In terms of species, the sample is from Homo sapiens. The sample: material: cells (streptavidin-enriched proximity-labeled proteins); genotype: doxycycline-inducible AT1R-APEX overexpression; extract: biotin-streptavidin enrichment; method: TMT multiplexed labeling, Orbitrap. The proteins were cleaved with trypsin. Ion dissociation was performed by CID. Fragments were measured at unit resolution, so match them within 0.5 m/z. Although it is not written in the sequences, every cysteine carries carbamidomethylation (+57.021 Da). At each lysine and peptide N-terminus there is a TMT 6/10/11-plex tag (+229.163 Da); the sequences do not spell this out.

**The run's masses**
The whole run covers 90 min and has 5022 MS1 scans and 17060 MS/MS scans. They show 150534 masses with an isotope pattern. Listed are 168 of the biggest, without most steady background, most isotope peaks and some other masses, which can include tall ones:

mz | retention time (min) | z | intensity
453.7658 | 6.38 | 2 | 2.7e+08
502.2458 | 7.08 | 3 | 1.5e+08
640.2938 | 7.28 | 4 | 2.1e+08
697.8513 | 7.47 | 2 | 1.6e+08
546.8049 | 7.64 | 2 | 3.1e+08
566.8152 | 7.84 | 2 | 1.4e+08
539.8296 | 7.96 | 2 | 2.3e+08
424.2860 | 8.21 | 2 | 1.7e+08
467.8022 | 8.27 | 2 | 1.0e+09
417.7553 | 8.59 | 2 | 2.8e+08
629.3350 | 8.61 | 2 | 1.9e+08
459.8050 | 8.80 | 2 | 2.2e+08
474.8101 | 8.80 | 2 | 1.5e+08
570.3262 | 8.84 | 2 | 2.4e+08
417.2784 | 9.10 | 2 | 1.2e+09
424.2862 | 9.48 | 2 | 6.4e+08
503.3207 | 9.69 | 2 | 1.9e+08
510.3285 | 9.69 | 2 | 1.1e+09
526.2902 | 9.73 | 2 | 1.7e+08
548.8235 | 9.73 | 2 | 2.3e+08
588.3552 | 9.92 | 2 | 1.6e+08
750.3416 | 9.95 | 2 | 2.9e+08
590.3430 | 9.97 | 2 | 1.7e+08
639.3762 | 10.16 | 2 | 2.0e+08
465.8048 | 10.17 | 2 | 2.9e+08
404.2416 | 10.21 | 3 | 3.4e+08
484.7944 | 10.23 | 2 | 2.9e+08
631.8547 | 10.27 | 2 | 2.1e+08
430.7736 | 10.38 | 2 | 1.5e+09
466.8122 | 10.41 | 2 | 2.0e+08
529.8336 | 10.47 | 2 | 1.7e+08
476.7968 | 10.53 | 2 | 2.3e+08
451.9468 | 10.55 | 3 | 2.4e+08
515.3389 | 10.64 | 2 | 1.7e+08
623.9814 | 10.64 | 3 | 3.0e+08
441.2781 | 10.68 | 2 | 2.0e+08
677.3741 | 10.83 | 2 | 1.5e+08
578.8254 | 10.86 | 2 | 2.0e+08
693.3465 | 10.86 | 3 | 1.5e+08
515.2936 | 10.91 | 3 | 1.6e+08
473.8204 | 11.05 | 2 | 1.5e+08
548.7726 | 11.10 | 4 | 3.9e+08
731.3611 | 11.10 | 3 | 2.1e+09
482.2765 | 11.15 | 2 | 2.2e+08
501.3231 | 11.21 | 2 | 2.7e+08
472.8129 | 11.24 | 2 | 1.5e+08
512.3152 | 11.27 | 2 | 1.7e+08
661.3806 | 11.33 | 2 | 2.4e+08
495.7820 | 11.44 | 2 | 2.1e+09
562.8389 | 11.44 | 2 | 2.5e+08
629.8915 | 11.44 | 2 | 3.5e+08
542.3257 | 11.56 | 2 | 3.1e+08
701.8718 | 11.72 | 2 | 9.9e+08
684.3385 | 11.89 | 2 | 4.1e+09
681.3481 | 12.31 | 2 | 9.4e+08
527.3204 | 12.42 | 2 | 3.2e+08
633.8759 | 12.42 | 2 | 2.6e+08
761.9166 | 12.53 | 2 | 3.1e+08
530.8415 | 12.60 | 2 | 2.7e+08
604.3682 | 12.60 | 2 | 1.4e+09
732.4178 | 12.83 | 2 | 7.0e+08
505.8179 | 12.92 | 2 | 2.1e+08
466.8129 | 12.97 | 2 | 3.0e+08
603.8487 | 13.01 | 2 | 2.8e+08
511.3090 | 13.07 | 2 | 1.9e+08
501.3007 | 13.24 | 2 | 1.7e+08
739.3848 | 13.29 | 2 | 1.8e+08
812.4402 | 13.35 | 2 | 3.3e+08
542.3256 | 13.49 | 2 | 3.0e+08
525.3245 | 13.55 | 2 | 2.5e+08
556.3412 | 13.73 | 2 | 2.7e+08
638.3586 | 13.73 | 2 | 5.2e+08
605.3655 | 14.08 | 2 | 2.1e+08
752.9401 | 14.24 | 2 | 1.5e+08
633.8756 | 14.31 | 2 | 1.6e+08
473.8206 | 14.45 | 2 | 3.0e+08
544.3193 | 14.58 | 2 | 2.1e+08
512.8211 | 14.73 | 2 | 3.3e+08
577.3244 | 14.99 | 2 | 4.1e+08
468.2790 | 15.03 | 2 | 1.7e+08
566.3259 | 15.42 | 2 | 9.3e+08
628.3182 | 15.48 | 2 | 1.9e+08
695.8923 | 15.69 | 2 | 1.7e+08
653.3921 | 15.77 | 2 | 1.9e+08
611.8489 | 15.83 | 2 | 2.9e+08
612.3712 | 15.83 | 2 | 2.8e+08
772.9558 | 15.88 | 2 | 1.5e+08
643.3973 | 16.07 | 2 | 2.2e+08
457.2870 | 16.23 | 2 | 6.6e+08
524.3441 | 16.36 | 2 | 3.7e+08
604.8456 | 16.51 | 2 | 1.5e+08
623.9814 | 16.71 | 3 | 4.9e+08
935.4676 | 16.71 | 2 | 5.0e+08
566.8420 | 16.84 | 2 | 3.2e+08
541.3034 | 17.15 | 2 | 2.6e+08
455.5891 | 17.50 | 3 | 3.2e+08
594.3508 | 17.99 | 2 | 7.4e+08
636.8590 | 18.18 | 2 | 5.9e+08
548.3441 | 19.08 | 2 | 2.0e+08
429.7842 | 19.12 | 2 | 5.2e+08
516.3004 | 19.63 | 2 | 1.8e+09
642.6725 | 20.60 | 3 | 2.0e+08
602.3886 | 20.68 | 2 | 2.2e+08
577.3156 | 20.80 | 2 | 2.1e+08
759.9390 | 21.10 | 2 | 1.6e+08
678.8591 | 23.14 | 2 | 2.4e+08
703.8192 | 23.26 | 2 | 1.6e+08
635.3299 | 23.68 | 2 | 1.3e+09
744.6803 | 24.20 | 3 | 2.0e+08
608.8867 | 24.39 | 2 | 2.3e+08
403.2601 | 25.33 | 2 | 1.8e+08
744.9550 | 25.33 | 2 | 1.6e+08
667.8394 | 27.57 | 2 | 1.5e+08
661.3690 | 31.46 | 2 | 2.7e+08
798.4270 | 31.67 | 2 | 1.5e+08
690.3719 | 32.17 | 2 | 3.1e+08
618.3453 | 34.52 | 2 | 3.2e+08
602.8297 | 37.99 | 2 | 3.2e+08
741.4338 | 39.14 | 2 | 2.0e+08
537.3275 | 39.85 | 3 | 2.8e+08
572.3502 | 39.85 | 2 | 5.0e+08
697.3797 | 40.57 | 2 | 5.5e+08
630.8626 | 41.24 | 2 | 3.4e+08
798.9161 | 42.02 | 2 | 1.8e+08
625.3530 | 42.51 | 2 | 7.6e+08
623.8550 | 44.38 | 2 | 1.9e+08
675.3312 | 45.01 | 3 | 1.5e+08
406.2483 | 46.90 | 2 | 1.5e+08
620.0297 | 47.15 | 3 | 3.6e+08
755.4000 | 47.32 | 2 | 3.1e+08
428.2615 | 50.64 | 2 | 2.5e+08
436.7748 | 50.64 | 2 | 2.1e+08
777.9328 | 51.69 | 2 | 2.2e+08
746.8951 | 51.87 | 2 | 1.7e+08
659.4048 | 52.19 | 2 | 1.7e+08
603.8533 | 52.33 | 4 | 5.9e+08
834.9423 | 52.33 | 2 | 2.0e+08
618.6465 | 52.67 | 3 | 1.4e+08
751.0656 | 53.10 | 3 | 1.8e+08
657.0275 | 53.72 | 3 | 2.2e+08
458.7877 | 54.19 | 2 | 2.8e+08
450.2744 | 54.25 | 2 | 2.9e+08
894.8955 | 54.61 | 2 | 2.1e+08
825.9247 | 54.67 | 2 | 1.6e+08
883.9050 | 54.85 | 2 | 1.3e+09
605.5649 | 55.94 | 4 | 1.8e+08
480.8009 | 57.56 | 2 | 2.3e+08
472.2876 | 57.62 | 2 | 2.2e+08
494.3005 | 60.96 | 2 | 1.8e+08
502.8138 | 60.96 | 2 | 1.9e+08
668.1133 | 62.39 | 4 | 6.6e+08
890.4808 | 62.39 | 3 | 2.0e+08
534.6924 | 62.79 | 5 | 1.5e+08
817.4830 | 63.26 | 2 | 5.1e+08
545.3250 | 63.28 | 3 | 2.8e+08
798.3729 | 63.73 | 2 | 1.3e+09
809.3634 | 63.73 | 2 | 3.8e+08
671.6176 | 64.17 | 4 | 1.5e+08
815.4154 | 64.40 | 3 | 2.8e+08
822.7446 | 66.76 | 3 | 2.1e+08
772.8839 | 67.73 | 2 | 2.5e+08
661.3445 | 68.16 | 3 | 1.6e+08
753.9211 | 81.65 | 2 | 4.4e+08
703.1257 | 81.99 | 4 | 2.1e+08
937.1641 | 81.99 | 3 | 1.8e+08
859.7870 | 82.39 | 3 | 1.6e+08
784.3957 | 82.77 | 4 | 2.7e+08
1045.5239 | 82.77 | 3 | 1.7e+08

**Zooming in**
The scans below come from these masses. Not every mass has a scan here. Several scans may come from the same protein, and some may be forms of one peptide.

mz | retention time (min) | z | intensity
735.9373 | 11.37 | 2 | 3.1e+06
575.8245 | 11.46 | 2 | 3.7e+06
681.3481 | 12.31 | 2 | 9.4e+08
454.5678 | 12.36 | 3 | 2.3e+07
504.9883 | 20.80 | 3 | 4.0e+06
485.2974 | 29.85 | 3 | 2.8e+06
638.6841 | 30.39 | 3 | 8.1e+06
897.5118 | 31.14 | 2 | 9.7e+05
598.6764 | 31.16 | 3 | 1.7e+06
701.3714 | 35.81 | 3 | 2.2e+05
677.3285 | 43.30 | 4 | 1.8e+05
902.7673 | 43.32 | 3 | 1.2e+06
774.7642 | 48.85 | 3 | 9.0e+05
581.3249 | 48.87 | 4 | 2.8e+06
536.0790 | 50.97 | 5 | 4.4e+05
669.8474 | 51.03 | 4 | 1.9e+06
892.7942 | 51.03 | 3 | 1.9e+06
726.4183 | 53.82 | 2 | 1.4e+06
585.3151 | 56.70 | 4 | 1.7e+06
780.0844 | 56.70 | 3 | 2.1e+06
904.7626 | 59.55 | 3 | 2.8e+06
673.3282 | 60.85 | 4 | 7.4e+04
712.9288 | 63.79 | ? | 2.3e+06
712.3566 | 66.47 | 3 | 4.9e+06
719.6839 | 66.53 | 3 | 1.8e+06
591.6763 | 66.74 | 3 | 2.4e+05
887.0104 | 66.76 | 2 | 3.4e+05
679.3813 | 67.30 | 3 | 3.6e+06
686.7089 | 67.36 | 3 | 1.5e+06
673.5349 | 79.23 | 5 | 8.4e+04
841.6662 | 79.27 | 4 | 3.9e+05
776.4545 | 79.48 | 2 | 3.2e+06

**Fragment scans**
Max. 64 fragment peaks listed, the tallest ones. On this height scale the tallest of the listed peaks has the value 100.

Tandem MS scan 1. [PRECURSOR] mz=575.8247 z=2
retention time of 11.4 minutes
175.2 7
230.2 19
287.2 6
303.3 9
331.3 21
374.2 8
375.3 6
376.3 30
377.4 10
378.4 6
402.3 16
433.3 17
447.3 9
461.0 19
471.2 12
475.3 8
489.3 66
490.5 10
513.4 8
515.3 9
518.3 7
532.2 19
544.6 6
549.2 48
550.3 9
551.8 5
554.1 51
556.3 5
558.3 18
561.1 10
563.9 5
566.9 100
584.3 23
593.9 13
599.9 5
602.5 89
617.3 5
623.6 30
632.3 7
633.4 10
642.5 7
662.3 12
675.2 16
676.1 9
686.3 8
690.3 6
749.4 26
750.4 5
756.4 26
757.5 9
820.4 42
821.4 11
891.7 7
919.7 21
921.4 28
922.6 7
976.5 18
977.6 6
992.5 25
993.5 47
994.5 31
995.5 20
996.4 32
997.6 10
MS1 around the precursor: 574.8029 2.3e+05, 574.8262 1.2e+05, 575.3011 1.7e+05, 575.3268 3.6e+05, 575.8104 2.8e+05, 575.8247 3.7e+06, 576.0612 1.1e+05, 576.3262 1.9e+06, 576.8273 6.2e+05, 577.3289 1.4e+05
Best hit: TASLPGYGR - 99%
From: Actin-binding LIM protein 1 (ABLIM1, O14639)
Fragment assignments: {"y1": 175.2, "a1": 303.3, "b1": 331.3, "a2": 374.2, "b2": 402.3, "b3-H2O": 471.2, "b3": 489.3, "b3 isotope": 490.5, "y5-NH3": 532.2, "y5": 549.2, "y5 isotope": 550.3, "precursor-H2O++": 566.9, "b4-H2O": 584.3, "b4": 602.5, "y6": 662.3, "y7": 749.4, "y7 isotope": 750.4, "b6": 756.4, "b6 isotope": 757.5, "y8": 820.4, "y8 isotope": 821.4, "b8": 976.5, "b8 isotope": 977.6}

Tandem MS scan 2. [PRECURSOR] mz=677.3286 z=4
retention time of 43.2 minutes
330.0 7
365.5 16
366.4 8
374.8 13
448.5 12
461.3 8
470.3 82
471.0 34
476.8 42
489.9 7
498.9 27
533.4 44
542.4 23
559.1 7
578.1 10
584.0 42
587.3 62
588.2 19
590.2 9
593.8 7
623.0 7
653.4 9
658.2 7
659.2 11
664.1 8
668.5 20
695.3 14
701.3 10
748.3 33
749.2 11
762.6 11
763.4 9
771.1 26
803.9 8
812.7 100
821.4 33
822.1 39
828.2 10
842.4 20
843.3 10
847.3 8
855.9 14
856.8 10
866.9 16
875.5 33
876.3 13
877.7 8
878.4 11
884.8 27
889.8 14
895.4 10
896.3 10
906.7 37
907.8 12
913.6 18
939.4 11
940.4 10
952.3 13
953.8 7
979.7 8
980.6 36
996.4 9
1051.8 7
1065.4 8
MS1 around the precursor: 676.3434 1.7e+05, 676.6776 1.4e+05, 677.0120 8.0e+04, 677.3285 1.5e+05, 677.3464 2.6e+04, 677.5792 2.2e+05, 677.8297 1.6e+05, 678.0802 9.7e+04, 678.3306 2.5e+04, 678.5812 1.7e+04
Best hit: NVM[Oxidation]SAFGLTDDQVSGPPSAPAEDR - 99%
From: Protein TFG (TFG, Q92734)
Fragment assignments: {"y9++": 470.3, "y10++": 498.9, "y11++": 542.4, "y5": 587.3, "y5 isotope": 588.2, "b3": 590.2, "y6": 658.2, "b5": 748.3, "b5 isotope": 749.2, "y15++": 771.1, "b13++": 812.7, "y16++": 821.4, "y8": 842.4, "y8 isotope": 843.3, "b14++": 855.9, "b15-H2O++": 875.5, "b6-NH3 or y17++": 878.4, "b15++": 884.8, "b6": 895.4, "y18++": 906.7, "y9": 939.4, "b7": 952.3, "y10": 996.4, "b8 or y11-H2O": 1065.4}

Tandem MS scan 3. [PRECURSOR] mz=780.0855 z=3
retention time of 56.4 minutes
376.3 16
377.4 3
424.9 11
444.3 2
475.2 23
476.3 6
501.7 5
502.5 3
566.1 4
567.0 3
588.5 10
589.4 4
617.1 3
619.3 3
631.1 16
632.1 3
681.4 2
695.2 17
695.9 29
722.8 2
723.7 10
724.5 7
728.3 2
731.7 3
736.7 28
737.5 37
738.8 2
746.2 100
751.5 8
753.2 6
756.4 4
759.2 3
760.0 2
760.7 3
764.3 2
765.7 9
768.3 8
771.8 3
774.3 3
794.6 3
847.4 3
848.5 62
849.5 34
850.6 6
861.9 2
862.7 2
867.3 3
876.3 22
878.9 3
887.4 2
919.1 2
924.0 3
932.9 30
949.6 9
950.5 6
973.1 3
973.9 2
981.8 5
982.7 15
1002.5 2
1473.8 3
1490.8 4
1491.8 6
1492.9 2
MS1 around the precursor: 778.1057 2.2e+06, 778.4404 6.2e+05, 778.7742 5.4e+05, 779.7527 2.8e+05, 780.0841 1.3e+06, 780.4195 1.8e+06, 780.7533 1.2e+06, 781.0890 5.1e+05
Best hit: IIYHMDEEETPYLVK - 99%
From: Putative segment polarity protein dishevelled homolog DVL1P1 (DVL1P1, P54792) (or a close relative)
Fragment assignments: {"y1": 376.3, "y1 isotope": 377.4, "y5++": 424.9, "y2": 475.2, "y2 isotope": 476.3, "b6++": 501.7, "y3": 588.5, "y3 isotope": 589.4, "b3": 619.3, "b8++": 631.1, "b9++": 695.2, "b10-H2O++": 736.7, "b10++": 746.2, "y4": 751.5, "b4": 756.4, "precursor-H2O+++": 774.3, "b11++": 794.6, "y5": 848.5, "y5 isotope": 849.5, "b12++": 876.3, "b5": 887.4, "b13++": 932.9, "y6": 949.6, "y6 isotope": 950.5, "b14-H2O++": 973.1, "b6": 1002.5, "b10": 1490.8}

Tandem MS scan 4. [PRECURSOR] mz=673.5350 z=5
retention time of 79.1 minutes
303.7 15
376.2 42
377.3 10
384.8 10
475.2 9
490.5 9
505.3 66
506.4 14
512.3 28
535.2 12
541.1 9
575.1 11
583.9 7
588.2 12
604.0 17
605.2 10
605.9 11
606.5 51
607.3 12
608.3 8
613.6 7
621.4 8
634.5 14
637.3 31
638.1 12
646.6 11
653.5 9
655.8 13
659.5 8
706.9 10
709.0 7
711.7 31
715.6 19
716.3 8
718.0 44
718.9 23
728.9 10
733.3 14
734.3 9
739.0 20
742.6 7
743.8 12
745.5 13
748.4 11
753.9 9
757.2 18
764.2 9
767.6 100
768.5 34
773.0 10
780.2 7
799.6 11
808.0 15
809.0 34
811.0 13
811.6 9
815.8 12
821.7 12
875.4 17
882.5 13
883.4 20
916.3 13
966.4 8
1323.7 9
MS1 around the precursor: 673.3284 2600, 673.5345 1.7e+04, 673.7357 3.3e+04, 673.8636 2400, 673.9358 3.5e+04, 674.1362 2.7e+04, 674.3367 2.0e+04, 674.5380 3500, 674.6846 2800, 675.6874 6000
Best hit: EQELHNLLEVVSQCCEASSSDITEK - 90%
From: Kinesin-like protein KIF11 (KIF11, P52732)
Fragment assignments: {"y3++": 303.7, "y1": 376.2, "y1 isotope": 377.3, "y2": 505.3, "y2 isotope": 506.4, "y9++": 583.9, "b8++": 604.0, "y3": 606.5, "y3 isotope": 607.3, "b10-H2O++": 709.0, "b10++": 718.0, "b11++": 767.6, "b12++": 811.0, "b13++": 875.4, "y14++": 916.3}

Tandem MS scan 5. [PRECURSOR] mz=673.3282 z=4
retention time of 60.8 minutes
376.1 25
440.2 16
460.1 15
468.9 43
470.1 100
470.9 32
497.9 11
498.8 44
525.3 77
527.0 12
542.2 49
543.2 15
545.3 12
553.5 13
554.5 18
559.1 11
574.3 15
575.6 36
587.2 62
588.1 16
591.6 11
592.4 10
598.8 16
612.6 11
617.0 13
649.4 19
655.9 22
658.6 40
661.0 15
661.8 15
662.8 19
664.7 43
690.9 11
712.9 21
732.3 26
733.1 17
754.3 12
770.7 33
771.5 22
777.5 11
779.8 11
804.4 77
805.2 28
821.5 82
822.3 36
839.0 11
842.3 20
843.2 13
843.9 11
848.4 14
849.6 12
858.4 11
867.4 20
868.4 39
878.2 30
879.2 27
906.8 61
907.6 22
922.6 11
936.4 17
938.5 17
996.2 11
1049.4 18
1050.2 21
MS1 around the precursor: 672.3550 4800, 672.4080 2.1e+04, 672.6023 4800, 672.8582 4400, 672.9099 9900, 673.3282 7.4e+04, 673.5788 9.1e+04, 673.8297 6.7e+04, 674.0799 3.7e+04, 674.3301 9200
Against scan 2, the neutral mass is about 16.00 Da lighter. The peaks in common include scan 2's y5, y8, y10++, y11++, y15++, y16++ and y18++. Moved by the same mass, divided by the ion's charge: scan 2's b3 to 574.3, b5 to 732.3, b7 to 936.4, b13++ to 804.4.
Best hit: NVMSAFGLTDDQVSGPPSAPAEDR - 99%
From: Protein TFG (TFG, Q92734)
Fragment assignments: {"y10++": 498.8, "y11++": 542.2, "b3": 574.3, "y5": 587.2, "y5 isotope": 588.1, "y13++": 655.9, "b5": 732.3, "y15++": 770.7, "b13++": 804.4, "y16++": 821.5, "y8": 842.3, "y8 isotope": 843.2, "y17++": 878.2, "y18++": 906.8, "b7": 936.4, "b8": 1049.4}

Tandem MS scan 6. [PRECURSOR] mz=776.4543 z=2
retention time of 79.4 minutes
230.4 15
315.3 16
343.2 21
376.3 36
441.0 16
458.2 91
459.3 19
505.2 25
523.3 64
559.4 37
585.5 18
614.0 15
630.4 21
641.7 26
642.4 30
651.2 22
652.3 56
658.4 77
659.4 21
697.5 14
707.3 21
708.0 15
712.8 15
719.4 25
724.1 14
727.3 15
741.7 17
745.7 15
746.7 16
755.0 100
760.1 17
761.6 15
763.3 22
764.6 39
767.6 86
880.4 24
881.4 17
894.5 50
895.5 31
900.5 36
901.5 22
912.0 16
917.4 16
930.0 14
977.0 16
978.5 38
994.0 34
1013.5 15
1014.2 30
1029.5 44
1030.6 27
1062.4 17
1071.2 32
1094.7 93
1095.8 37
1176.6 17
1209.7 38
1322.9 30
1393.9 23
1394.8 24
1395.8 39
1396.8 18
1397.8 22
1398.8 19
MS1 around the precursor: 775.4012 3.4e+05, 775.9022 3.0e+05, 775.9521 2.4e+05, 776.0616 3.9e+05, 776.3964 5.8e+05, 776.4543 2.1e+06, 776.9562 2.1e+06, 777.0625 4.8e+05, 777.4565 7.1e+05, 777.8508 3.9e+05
Best hit: LDTVLEEFK - 99%
From: Metal transporter CNNM1 (CNNM1, Q9NRU3)
Fragment assignments: {"a1": 315.3, "b1": 343.2, "y1": 376.3, "b2": 458.2, "b2 isotope": 459.3, "y2-H2O": 505.2, "y2": 523.3, "b3": 559.4, "y3": 652.3, "b4": 658.4, "b4 isotope": 659.4, "precursor-H2O++": 767.6, "y5": 894.5, "y5 isotope": 895.5, "b6": 900.5, "b6 isotope": 901.5, "b7": 1029.5, "b7 isotope": 1030.6, "y7": 1094.7, "y7 isotope": 1095.8, "b8": 1176.6, "y8": 1209.7}

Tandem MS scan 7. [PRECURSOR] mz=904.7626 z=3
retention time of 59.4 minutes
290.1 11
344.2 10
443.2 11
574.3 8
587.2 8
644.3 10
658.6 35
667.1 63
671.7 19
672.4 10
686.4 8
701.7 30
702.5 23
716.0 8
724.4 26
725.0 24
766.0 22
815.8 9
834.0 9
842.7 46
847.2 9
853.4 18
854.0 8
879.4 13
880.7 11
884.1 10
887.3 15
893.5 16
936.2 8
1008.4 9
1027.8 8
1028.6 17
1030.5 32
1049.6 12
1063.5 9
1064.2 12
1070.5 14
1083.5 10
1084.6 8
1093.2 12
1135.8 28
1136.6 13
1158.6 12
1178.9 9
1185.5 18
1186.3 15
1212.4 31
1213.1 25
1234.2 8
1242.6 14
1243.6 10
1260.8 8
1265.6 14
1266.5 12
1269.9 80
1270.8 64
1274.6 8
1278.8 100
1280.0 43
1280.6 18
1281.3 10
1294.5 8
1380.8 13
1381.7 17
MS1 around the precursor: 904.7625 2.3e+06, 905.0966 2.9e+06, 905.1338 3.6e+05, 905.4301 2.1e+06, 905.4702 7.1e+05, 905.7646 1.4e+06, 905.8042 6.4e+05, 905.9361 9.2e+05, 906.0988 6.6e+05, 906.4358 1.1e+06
Best hit: unknown

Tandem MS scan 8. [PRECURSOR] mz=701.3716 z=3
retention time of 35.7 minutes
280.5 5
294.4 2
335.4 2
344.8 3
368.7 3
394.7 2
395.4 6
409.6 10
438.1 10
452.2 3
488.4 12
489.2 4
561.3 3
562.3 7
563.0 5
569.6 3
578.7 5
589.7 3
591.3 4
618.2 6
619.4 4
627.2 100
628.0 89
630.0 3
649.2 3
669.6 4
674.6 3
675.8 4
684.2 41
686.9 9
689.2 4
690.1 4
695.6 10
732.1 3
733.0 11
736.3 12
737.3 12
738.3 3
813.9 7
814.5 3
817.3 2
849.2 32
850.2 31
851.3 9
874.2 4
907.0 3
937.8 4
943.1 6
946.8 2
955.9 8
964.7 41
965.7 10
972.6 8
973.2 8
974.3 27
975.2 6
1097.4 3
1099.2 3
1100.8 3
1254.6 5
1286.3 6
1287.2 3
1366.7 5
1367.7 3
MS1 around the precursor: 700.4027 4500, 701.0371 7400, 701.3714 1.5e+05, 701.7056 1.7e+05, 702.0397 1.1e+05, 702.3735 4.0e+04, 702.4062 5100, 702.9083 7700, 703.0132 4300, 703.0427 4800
Best hit: KTEGTYDLPYWDR - 99%
From: Discoidin, CUB and LCCL domain-containing protein 2 (DCBLD2, Q96PD2)
Fragment assignments: {"b2++": 344.8, "y5++": 368.7, "b3++": 409.6, "b4++": 438.1, "b5++": 488.4, "b7++": 627.2, "b8++": 684.2, "precursor-H2O+++": 695.6, "y5": 736.3, "b10++": 813.9, "b3": 817.3, "y6": 849.2, "b11++": 907.0, "b12++": 964.7, "b8": 1366.7, "b8 isotope": 1367.7}

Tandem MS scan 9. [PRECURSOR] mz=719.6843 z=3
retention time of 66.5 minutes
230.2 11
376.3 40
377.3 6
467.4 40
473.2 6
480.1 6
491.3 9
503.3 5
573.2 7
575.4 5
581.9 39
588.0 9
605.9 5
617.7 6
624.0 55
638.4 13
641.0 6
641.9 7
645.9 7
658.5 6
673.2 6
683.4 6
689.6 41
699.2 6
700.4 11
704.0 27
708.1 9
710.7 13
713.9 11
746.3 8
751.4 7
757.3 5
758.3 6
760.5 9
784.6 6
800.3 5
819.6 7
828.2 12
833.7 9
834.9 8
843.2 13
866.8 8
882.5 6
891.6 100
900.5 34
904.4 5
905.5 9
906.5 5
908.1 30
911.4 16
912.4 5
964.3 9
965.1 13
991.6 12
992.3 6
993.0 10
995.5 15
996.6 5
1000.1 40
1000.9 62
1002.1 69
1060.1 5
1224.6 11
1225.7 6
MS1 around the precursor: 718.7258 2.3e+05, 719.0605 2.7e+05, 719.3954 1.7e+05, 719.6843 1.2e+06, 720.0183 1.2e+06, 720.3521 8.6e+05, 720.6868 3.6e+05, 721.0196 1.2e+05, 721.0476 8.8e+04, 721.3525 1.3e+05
Best hit: LCSLYENDCIFDK + a sodium ion in place of a proton (+21.982 Da) (site open) - 90%
From: Serine/threonine-protein phosphatase 2A 55 kDa regulatory subunit B alpha isoform (PPP2R2A, P63151) (or a close relative)
Fragment assignments: {"y1": 376.3, "y1 isotope": 377.3, "y2": 491.3, "b2": 503.3, "y7++": 581.9, "b8++": 624.0, "y3": 638.4, "b9++": 704.0, "precursor-H2O+++": 713.9, "y4": 751.4, "b10++": 760.5, "y10++": 784.6, "y11++": 828.2, "b11++": 833.7, "b12-H2O++": 882.5, "b12++": 891.6, "y12++": 908.1, "y5": 911.4, "y5 isotope": 912.4, "b6": 995.5, "b6 isotope": 996.6}

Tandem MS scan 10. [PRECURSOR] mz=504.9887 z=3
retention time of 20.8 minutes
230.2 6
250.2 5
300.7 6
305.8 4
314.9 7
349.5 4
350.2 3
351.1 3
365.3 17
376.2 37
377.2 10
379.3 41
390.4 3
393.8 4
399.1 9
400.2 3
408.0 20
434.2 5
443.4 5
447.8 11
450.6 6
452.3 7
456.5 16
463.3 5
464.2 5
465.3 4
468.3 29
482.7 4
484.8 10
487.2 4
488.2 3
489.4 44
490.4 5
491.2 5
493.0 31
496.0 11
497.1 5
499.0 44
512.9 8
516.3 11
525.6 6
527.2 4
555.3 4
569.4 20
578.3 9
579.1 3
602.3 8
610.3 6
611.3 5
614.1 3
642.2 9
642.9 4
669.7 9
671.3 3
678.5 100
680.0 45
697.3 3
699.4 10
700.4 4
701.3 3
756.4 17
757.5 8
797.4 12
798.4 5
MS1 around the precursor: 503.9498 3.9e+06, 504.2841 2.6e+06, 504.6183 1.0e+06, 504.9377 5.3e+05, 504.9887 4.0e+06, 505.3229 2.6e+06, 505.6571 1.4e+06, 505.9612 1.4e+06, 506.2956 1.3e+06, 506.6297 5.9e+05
Best hit: LREEGPIIK - 99%
From: Rho guanine nucleotide exchange factor 11 (ARHGEF11, O15085)
Fragment assignments: {"y4++": 350.2, "y1": 376.2, "y1 isotope": 377.2, "b5++": 408.0, "y6++": 443.4, "b6++": 456.5, "y2": 489.4, "y2 isotope": 490.4, "b7++": 512.9, "b8++": 569.4, "y3": 602.3, "b3-H2O": 610.3, "y4": 699.4, "y4 isotope": 700.4, "y5": 756.4}

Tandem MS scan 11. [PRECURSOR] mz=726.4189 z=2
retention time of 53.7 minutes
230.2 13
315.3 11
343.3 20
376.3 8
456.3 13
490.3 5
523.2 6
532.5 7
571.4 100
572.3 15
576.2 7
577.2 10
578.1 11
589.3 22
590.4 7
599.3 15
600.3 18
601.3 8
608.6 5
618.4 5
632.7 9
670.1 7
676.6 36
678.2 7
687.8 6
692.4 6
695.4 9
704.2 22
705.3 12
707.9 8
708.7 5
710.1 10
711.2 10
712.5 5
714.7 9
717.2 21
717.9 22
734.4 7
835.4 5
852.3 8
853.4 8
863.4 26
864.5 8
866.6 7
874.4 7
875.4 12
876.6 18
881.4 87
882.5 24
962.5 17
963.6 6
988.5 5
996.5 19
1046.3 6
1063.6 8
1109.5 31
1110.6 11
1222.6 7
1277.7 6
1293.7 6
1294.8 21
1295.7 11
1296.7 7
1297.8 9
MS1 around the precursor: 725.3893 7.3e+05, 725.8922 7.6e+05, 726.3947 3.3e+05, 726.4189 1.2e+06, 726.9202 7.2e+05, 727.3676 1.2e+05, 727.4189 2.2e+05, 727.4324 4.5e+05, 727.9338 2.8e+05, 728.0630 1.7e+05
Best hit: ILDYEVTLTR - 99%
From: Interleukin-6 receptor subunit beta (IL6ST, P40189)
Fragment assignments: {"a1": 315.3, "b1": 343.3, "b2": 456.3, "y4": 490.3, "b3": 571.4, "y5": 589.3, "y5 isotope": 590.4, "precursor-H2O++": 717.2, "b4": 734.4, "a5": 835.4, "b5": 863.4, "y7": 881.4, "y7 isotope": 882.5, "b6": 962.5, "b6 isotope": 963.6, "y8": 996.5, "b7": 1063.6, "y9": 1109.5, "y9 isotope": 1110.6, "b9": 1277.7}

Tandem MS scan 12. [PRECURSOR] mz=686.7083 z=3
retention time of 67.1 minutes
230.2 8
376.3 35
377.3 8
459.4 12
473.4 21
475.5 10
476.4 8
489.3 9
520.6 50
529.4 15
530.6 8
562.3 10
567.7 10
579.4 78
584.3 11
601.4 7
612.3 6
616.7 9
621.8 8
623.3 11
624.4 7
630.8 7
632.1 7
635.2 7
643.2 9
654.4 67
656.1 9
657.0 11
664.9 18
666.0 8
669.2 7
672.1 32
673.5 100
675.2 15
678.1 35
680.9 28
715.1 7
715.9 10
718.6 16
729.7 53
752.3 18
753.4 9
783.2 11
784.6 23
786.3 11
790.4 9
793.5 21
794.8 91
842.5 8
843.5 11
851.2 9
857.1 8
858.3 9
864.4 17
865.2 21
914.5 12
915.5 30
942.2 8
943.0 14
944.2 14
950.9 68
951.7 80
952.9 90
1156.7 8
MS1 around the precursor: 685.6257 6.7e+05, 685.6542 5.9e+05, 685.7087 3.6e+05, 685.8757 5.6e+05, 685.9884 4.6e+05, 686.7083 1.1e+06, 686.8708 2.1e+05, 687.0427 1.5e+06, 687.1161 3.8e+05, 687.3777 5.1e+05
Best hit: TYEEIASLVAEQPK + a sodium ion in place of a proton (+21.982 Da) (site open) - 40%; or something unlisted - 60%
From: Sorting nexin-9 (SNX9, Q9Y5X1), if the peptide is right
Fragment assignments: {"y1": 376.3, "y1 isotope": 377.3, "y2": 473.4, "y8++": 562.3, "y3-NH3": 584.3, "y3": 601.4, "b3": 623.3, "precursor-H2O+++": 680.9, "y11++": 718.6, "b11++": 729.7, "y4 or b4": 752.3, "y12++": 783.2, "b12-H2O++": 784.6, "b12++": 793.5, "y13++": 864.4, "b5": 865.2}

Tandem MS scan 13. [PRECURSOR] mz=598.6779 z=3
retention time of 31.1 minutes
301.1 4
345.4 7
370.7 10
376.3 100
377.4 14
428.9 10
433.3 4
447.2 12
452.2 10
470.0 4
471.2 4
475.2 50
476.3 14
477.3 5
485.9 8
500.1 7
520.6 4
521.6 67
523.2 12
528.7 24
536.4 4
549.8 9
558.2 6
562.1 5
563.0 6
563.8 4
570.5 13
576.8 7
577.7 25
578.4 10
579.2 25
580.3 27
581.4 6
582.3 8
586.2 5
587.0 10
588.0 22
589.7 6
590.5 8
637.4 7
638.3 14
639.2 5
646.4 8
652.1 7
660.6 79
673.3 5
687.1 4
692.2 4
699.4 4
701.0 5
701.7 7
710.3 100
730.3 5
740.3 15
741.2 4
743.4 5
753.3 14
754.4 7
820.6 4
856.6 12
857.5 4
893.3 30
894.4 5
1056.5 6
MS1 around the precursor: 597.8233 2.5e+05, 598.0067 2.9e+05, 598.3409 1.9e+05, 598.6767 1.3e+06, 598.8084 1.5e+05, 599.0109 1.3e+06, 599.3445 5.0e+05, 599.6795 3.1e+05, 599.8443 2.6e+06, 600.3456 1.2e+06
Best hit: SIQQGLNADYVK - 99%
From: CD99 antigen-like protein 2 (CD99L2, Q8TCZ2)
Fragment assignments: {"y1": 376.3, "y1 isotope": 377.4, "b6++": 428.9, "y2": 475.2, "y2 isotope": 476.3, "b7++": 485.9, "b8++": 521.6, "b3": 558.2, "b9++": 579.2, "y3": 638.3, "y3 isotope": 639.2, "b10++": 660.6, "b11++": 710.3, "b5": 743.4, "y4": 753.3, "y4 isotope": 754.4}

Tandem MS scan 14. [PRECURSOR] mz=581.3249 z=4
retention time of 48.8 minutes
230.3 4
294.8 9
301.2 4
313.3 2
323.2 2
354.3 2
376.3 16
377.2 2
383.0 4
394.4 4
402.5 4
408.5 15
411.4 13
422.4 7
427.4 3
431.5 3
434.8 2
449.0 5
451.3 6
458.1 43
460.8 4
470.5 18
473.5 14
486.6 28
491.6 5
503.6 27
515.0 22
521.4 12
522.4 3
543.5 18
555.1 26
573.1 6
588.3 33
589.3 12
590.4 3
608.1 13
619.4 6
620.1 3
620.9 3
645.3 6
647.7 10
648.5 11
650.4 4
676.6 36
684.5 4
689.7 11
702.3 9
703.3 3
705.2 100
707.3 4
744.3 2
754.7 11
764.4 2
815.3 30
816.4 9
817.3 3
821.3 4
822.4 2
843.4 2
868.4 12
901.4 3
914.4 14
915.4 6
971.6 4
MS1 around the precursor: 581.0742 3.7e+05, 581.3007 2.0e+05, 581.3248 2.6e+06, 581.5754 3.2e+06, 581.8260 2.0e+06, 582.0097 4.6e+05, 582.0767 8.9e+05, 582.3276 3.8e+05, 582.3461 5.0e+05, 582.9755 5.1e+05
Best hit: DLEDIVGGGEYKPDK - 99%
From: CD99 antigen-like protein 2 (CD99L2, Q8TCZ2)
Fragment assignments: {"y3++": 294.8, "y1": 376.3, "y1 isotope": 377.2, "b2 or b6++": 458.1, "y9+++": 470.5, "y4++": 473.5, "b7++": 486.6, "y10+++": 503.6, "b8++": 515.0, "b9++": 543.5, "y3": 588.3, "y3 isotope": 589.3, "b10++": 608.1, "y7++": 647.7, "y8++": 676.6, "b11++": 689.7, "b4": 702.3, "b4 isotope": 703.3, "y9++": 705.2, "y10++": 754.7, "b5": 815.3, "b5 isotope": 816.4, "y12++ or b12++": 868.4, "b6": 914.4, "b6 isotope": 915.4, "b7": 971.6}

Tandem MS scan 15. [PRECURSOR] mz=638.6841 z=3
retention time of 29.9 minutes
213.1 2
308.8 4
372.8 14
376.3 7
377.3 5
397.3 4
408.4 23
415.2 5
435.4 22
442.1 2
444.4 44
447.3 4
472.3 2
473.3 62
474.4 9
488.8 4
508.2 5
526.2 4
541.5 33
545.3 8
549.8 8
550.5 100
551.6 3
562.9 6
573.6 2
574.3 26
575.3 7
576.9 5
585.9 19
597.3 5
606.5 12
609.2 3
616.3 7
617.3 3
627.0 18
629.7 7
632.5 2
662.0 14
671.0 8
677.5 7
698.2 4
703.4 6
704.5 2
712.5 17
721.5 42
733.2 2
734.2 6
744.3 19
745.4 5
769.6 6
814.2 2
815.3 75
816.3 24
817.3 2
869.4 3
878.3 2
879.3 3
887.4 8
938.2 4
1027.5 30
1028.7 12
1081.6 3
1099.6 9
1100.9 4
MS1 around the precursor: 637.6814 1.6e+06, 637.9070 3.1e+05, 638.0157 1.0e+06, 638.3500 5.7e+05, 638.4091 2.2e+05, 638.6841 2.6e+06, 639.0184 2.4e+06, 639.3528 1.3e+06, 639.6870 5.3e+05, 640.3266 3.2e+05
Best hit: FPAAQAPDPSETPK - 99%
From: Actin-binding LIM protein 1 (ABLIM1, O14639)
Fragment assignments: {"b5++": 372.8, "y1": 376.3, "b6++": 408.4, "y6++": 444.4, "y2": 473.3, "y2 isotope": 474.4, "y8-H2O++": 541.5, "b3": 545.3, "y8++": 550.5, "b9++": 562.9, "y3": 574.3, "y3 isotope": 575.3, "y9++": 585.9, "b10-H2O++": 597.3, "b10++": 606.5, "b4": 616.3, "b4 isotope": 617.3, "b11-H2O++": 662.0, "b11++": 671.0, "y4": 703.4, "y4 isotope": 704.5, "b12-H2O++ or y12-NH3++": 712.5, "b12++": 721.5, "b5": 744.3, "b5 isotope": 745.4, "b6": 815.3, "b6 isotope": 816.3, "y6": 887.4, "b8": 1027.5, "b8 isotope": 1028.7, "y8": 1099.6}

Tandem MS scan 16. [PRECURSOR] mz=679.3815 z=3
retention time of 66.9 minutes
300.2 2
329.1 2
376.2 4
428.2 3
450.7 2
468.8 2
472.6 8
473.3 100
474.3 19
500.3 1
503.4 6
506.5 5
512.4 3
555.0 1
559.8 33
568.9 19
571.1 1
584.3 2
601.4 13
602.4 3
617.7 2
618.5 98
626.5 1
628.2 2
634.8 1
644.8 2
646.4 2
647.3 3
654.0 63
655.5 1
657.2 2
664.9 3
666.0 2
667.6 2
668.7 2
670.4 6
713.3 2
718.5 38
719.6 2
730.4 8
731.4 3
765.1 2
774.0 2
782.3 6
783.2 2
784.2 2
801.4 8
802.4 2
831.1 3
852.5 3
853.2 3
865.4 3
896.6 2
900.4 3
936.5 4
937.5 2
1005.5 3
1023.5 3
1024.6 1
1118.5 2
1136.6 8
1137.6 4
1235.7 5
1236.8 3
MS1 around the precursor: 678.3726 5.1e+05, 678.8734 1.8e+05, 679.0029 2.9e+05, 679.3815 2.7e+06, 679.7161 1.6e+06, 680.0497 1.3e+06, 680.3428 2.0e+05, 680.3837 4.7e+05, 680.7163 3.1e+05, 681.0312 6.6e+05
Best hit: TYEEIASLVAEQPK - 99%
From: Sorting nexin-9 (SNX9, Q9Y5X1)
Fragment assignments: {"y1": 376.2, "y2": 473.3, "y2 isotope": 474.3, "b7-H2O++": 503.4, "b7++": 512.4, "b8-H2O++": 559.8, "b8++": 568.9, "y3": 601.4, "y3 isotope": 602.4, "b9++": 618.5, "b10++": 654.0, "b11++": 718.5, "y4": 730.4, "y4 isotope": 731.4, "y5": 801.4, "y5 isotope": 802.4, "b13++": 831.1, "b5": 865.4, "y6": 900.4, "b6": 936.5, "b6 isotope": 937.5, "b7-H2O": 1005.5, "b7": 1023.5, "b7 isotope": 1024.6, "b8-H2O": 1118.5, "b8": 1136.6, "b8 isotope": 1137.6, "b9": 1235.7, "b9 isotope": 1236.8}

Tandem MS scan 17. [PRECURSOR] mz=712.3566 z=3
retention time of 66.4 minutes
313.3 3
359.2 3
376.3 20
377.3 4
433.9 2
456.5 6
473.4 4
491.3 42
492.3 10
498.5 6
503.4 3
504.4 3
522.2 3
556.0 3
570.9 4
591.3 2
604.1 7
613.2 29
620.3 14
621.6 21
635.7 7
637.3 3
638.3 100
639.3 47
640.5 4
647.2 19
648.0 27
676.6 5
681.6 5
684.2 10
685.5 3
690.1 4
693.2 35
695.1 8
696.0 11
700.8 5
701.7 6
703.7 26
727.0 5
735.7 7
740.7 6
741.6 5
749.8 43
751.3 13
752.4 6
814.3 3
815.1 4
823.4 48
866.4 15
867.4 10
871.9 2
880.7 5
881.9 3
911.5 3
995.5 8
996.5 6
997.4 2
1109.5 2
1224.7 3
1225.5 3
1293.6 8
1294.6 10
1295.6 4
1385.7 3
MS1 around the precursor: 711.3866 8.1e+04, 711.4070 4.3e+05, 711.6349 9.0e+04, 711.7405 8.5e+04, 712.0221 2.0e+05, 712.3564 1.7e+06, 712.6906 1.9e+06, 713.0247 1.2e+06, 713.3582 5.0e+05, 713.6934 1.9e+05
Compared with scan 9, this peptide measures about 21.98 Da lighter. The peaks in common include that scan's b2, b6, y1, y2, y3, y4 and y5. Moved by the same mass, divided by the ion's charge: that scan's b8++ to 613.2, b9++ to 693.2, b10++ to 749.8, y7++ to 570.9.
Best hit: LCSLYENDCIFDK - 99%
From: Serine/threonine-protein phosphatase 2A 55 kDa regulatory subunit B alpha isoform (PPP2R2A, P63151) (or a close relative)
Fragment assignments: {"y1": 376.3, "y1 isotope": 377.3, "y2-H2O": 473.4, "y2": 491.3, "y2 isotope": 492.3, "b6++": 498.5, "b2": 503.4, "y7++": 570.9, "b8++": 613.2, "y3-H2O": 620.3, "y3": 638.3, "y3 isotope": 639.3, "b9-H2O++ or b9-NH3++": 684.2, "b4-H2O": 685.5, "b9++": 693.2, "b10++": 749.8, "y4": 751.3, "y4 isotope": 752.4, "b11++": 823.4, "b5": 866.4, "b5 isotope": 867.4, "y5": 911.5, "b6": 995.5, "b6 isotope": 996.5, "b7": 1109.5, "b8": 1224.7, "b8 isotope": 1225.5}

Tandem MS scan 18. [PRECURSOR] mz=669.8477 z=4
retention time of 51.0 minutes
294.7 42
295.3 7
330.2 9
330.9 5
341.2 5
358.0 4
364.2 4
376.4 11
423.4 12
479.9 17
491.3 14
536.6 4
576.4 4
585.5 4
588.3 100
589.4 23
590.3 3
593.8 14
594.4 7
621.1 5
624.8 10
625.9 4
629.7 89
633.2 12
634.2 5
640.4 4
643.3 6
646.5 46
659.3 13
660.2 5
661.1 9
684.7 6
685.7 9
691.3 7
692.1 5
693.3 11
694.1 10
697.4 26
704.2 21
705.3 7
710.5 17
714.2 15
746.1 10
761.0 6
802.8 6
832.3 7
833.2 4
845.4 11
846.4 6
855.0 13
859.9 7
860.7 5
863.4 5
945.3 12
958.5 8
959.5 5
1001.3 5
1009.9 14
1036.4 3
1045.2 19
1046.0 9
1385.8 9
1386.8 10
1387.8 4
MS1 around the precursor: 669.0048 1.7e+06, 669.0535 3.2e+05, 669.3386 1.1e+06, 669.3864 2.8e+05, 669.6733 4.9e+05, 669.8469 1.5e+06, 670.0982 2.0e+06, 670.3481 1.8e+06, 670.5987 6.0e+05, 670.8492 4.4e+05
Best hit: TLAQAMLNNAQPDQYEAPDK - 99%
From: Transportin-1 (TNPO1, Q92973)
Fragment assignments: {"y3++": 294.7, "y4++": 330.2, "y1": 376.4, "b6++": 423.4, "b7++": 479.9, "y2": 491.3, "y3": 588.3, "y3 isotope": 589.4, "b9++": 593.8, "b10++": 629.7, "b4": 643.3, "y9++": 646.5, "y4": 659.3, "y4 isotope": 660.2, "b11++": 693.3, "b5-NH3": 697.4, "y10++": 710.5, "b5": 714.2, "y11++": 746.1, "y12++": 802.8, "b6": 845.4, "b6 isotope": 846.4, "y13++": 859.9, "b14++": 863.4, "b15++": 945.3, "b7": 958.5, "b7 isotope": 959.5, "b16++": 1009.9, "b17++": 1045.2, "b11": 1385.8, "b11 isotope": 1386.8}

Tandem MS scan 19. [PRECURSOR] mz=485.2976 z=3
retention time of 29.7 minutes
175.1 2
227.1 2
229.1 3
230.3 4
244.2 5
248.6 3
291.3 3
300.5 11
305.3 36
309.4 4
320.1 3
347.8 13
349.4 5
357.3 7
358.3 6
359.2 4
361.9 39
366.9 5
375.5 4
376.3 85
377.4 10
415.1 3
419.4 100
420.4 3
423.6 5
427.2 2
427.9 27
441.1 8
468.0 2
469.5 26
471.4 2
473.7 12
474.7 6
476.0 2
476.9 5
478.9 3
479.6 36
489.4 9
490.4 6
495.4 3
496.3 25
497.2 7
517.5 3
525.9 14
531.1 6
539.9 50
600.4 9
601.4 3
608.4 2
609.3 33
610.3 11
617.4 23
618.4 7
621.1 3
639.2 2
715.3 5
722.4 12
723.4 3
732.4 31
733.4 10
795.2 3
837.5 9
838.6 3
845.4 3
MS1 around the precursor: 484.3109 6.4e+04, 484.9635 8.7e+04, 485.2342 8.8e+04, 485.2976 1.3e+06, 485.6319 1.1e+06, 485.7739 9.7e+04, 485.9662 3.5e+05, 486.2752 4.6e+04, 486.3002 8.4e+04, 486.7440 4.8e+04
Best hit: EHLLDQLK - 99%
From: Kinesin-like protein KIF11 (KIF11, P52732)
Fragment assignments: {"b2++": 248.6, "b3++": 305.3, "b4++": 361.9, "y4++": 366.9, "y1": 376.3, "y1 isotope": 377.4, "b5++": 419.4, "y2": 489.4, "b2": 496.3, "b2 isotope": 497.2, "b7++": 539.9, "y3-NH3": 600.4, "y3-NH3 isotope": 601.4, "b3": 609.3, "b3 isotope": 610.3, "y3": 617.4, "y3 isotope": 618.4, "b4": 722.4, "b4 isotope": 723.4, "y4": 732.4, "y4 isotope": 733.4, "b5": 837.5, "b5 isotope": 838.6, "y5": 845.4}

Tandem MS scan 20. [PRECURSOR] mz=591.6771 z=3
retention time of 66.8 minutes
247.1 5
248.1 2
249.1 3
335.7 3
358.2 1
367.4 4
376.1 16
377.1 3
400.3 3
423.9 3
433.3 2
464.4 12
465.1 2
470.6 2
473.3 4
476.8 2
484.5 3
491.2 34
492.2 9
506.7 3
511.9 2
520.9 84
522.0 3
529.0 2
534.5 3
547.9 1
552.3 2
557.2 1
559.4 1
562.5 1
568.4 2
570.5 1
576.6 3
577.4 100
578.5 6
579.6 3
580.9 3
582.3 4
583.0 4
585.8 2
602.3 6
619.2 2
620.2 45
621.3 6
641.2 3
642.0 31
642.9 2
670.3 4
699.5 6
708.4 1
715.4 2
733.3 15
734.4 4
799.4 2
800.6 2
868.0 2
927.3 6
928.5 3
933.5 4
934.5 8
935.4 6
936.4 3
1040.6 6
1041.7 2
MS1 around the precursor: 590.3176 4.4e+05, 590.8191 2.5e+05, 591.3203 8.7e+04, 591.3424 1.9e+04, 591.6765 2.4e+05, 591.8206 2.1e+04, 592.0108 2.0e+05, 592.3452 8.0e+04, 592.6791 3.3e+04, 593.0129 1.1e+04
Best hit: QQALEQLLEDK - 99%
From: E3 ubiquitin-protein ligase RNF31 (RNF31, Q96EP0)
Fragment assignments: {"y1": 376.1, "y1 isotope": 377.1, "b5++": 400.3, "y5++": 423.9, "b6++": 464.4, "y2": 491.2, "y2 isotope": 492.2, "b7++": 520.9, "y7++": 552.3, "b3": 557.2, "b8++": 577.4, "y3-H2O": 602.3, "y3": 620.2, "y3 isotope": 621.3, "b9++": 642.0, "b4": 670.3, "y4": 733.3, "y4 isotope": 734.4, "b5": 799.4, "b6": 927.3, "b6 isotope": 928.5, "b7": 1040.6, "b7 isotope": 1041.7}

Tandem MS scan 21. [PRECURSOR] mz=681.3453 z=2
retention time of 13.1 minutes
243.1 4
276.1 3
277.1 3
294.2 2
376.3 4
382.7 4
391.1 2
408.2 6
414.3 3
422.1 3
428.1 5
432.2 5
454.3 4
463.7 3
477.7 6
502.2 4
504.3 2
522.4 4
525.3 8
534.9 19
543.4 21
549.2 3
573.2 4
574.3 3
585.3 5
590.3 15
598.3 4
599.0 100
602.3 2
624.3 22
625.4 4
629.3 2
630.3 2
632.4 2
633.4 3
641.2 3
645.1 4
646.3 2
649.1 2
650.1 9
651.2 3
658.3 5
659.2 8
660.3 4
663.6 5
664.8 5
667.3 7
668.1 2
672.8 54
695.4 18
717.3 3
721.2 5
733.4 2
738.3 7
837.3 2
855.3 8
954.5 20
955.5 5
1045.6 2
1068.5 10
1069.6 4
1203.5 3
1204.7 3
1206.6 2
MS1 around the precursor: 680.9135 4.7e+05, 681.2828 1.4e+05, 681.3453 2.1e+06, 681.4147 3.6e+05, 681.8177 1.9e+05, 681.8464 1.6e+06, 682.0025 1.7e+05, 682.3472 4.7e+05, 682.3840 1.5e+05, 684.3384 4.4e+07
Best hit: SHAVACVNQF - 99%
From: Transportin-1 (TNPO1, Q92973)
Fragment assignments: {"y2-H2O": 276.1, "y2": 294.2, "y3-NH3": 391.1, "y3": 408.2, "b2": 454.3, "b3": 525.3, "b8++": 534.9, "b9-NH3++ or b9-H2O++": 590.3, "b9++": 599.0, "b4": 624.3, "b4 isotope": 625.4, "y5": 667.3, "y5 isotope": 668.1, "precursor-H2O++": 672.8, "b5": 695.4, "y6": 738.3, "b7": 954.5, "b7 isotope": 955.5, "y9": 1045.6, "b8": 1068.5, "b8 isotope": 1069.6}

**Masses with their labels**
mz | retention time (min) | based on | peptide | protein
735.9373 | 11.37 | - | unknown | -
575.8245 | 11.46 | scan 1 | TASLPGYGR | ABLIM1
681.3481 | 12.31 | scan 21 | SHAVACVNQF | TNPO1
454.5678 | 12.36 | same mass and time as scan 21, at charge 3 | SHAVACVNQF | TNPO1
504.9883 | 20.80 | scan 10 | LREEGPIIK | ARHGEF11
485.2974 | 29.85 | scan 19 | EHLLDQLK | KIF11
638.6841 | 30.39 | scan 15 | FPAAQAPDPSETPK | ABLIM1
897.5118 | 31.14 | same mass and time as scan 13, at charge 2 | SIQQGLNADYVK | CD99L2
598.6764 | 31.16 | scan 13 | SIQQGLNADYVK | CD99L2
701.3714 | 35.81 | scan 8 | KTEGTYDLPYWDR | DCBLD2
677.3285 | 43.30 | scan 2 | NVM[Oxidation]SAFGLTDDQVSGPPSAPAEDR | TFG
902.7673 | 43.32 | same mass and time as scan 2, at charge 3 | NVM[Oxidation]SAFGLTDDQVSGPPSAPAEDR | TFG
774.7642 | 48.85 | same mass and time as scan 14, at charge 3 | DLEDIVGGGEYKPDK | CD99L2
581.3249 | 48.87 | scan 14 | DLEDIVGGGEYKPDK | CD99L2
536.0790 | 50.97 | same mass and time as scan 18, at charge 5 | TLAQAMLNNAQPDQYEAPDK | TNPO1
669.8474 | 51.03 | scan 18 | TLAQAMLNNAQPDQYEAPDK | TNPO1
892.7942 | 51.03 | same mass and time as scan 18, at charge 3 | TLAQAMLNNAQPDQYEAPDK | TNPO1
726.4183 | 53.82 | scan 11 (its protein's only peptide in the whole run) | ILDYEVTLTR | IL6ST (rests on one peptide)
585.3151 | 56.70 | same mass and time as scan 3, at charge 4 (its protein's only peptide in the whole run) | IIYHMDEEETPYLVK | DVL1P1 (or a close relative) (rests on one peptide)
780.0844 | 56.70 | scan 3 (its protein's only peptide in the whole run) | IIYHMDEEETPYLVK | DVL1P1 (or a close relative) (rests on one peptide)
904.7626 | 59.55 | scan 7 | unknown | -
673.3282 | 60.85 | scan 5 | NVMSAFGLTDDQVSGPPSAPAEDR | TFG
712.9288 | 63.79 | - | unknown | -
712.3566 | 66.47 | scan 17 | LCSLYENDCIFDK | PPP2R2A (or a close relative)
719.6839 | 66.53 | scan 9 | LCSLYENDCIFDK and a sodium ion in place of a proton (+21.982 Da), position not fixed by the fragments | PPP2R2A (or a close relative)
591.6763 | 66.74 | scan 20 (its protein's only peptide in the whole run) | QQALEQLLEDK | RNF31 (rests on one peptide)
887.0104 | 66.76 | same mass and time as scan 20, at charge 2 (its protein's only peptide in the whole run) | QQALEQLLEDK | RNF31 (rests on one peptide)
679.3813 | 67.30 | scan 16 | TYEEIASLVAEQPK | SNX9
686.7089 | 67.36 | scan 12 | TYEEIASLVAEQPK and a sodium ion in place of a proton (+21.982 Da), position not fixed by the fragments (only a guess) | SNX9, if the peptide is right
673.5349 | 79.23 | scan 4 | EQELHNLLEVVSQCCEASSSDITEK | KIF11
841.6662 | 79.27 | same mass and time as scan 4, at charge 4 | EQELHNLLEVVSQCCEASSSDITEK | KIF11
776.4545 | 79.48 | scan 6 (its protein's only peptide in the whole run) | LDTVLEEFK | CNNM1 (rests on one peptide)

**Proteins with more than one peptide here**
- Scans 1 and 15: 2 peptides of Actin-binding LIM protein 1 (ABLIM1, O14639). These scans cover residues 550-563 and 653-661 of its 778 residues.
- Scans 4 and 19: 2 peptides of Kinesin-like protein KIF11 (KIF11, P52732). These scans cover residues 841-865 and 945-952 of its 1056 residues.
- Scans 13 and 14: 2 peptides of CD99 antigen-like protein 2 (CD99L2, Q8TCZ2). These scans cover residues 149-163 and 216-227 of its 262 residues.
- Scans 18 and 21: 2 peptides of Transportin-1 (TNPO1, Q92973). These scans cover residues 200-209 and 627-646 of its 898 residues.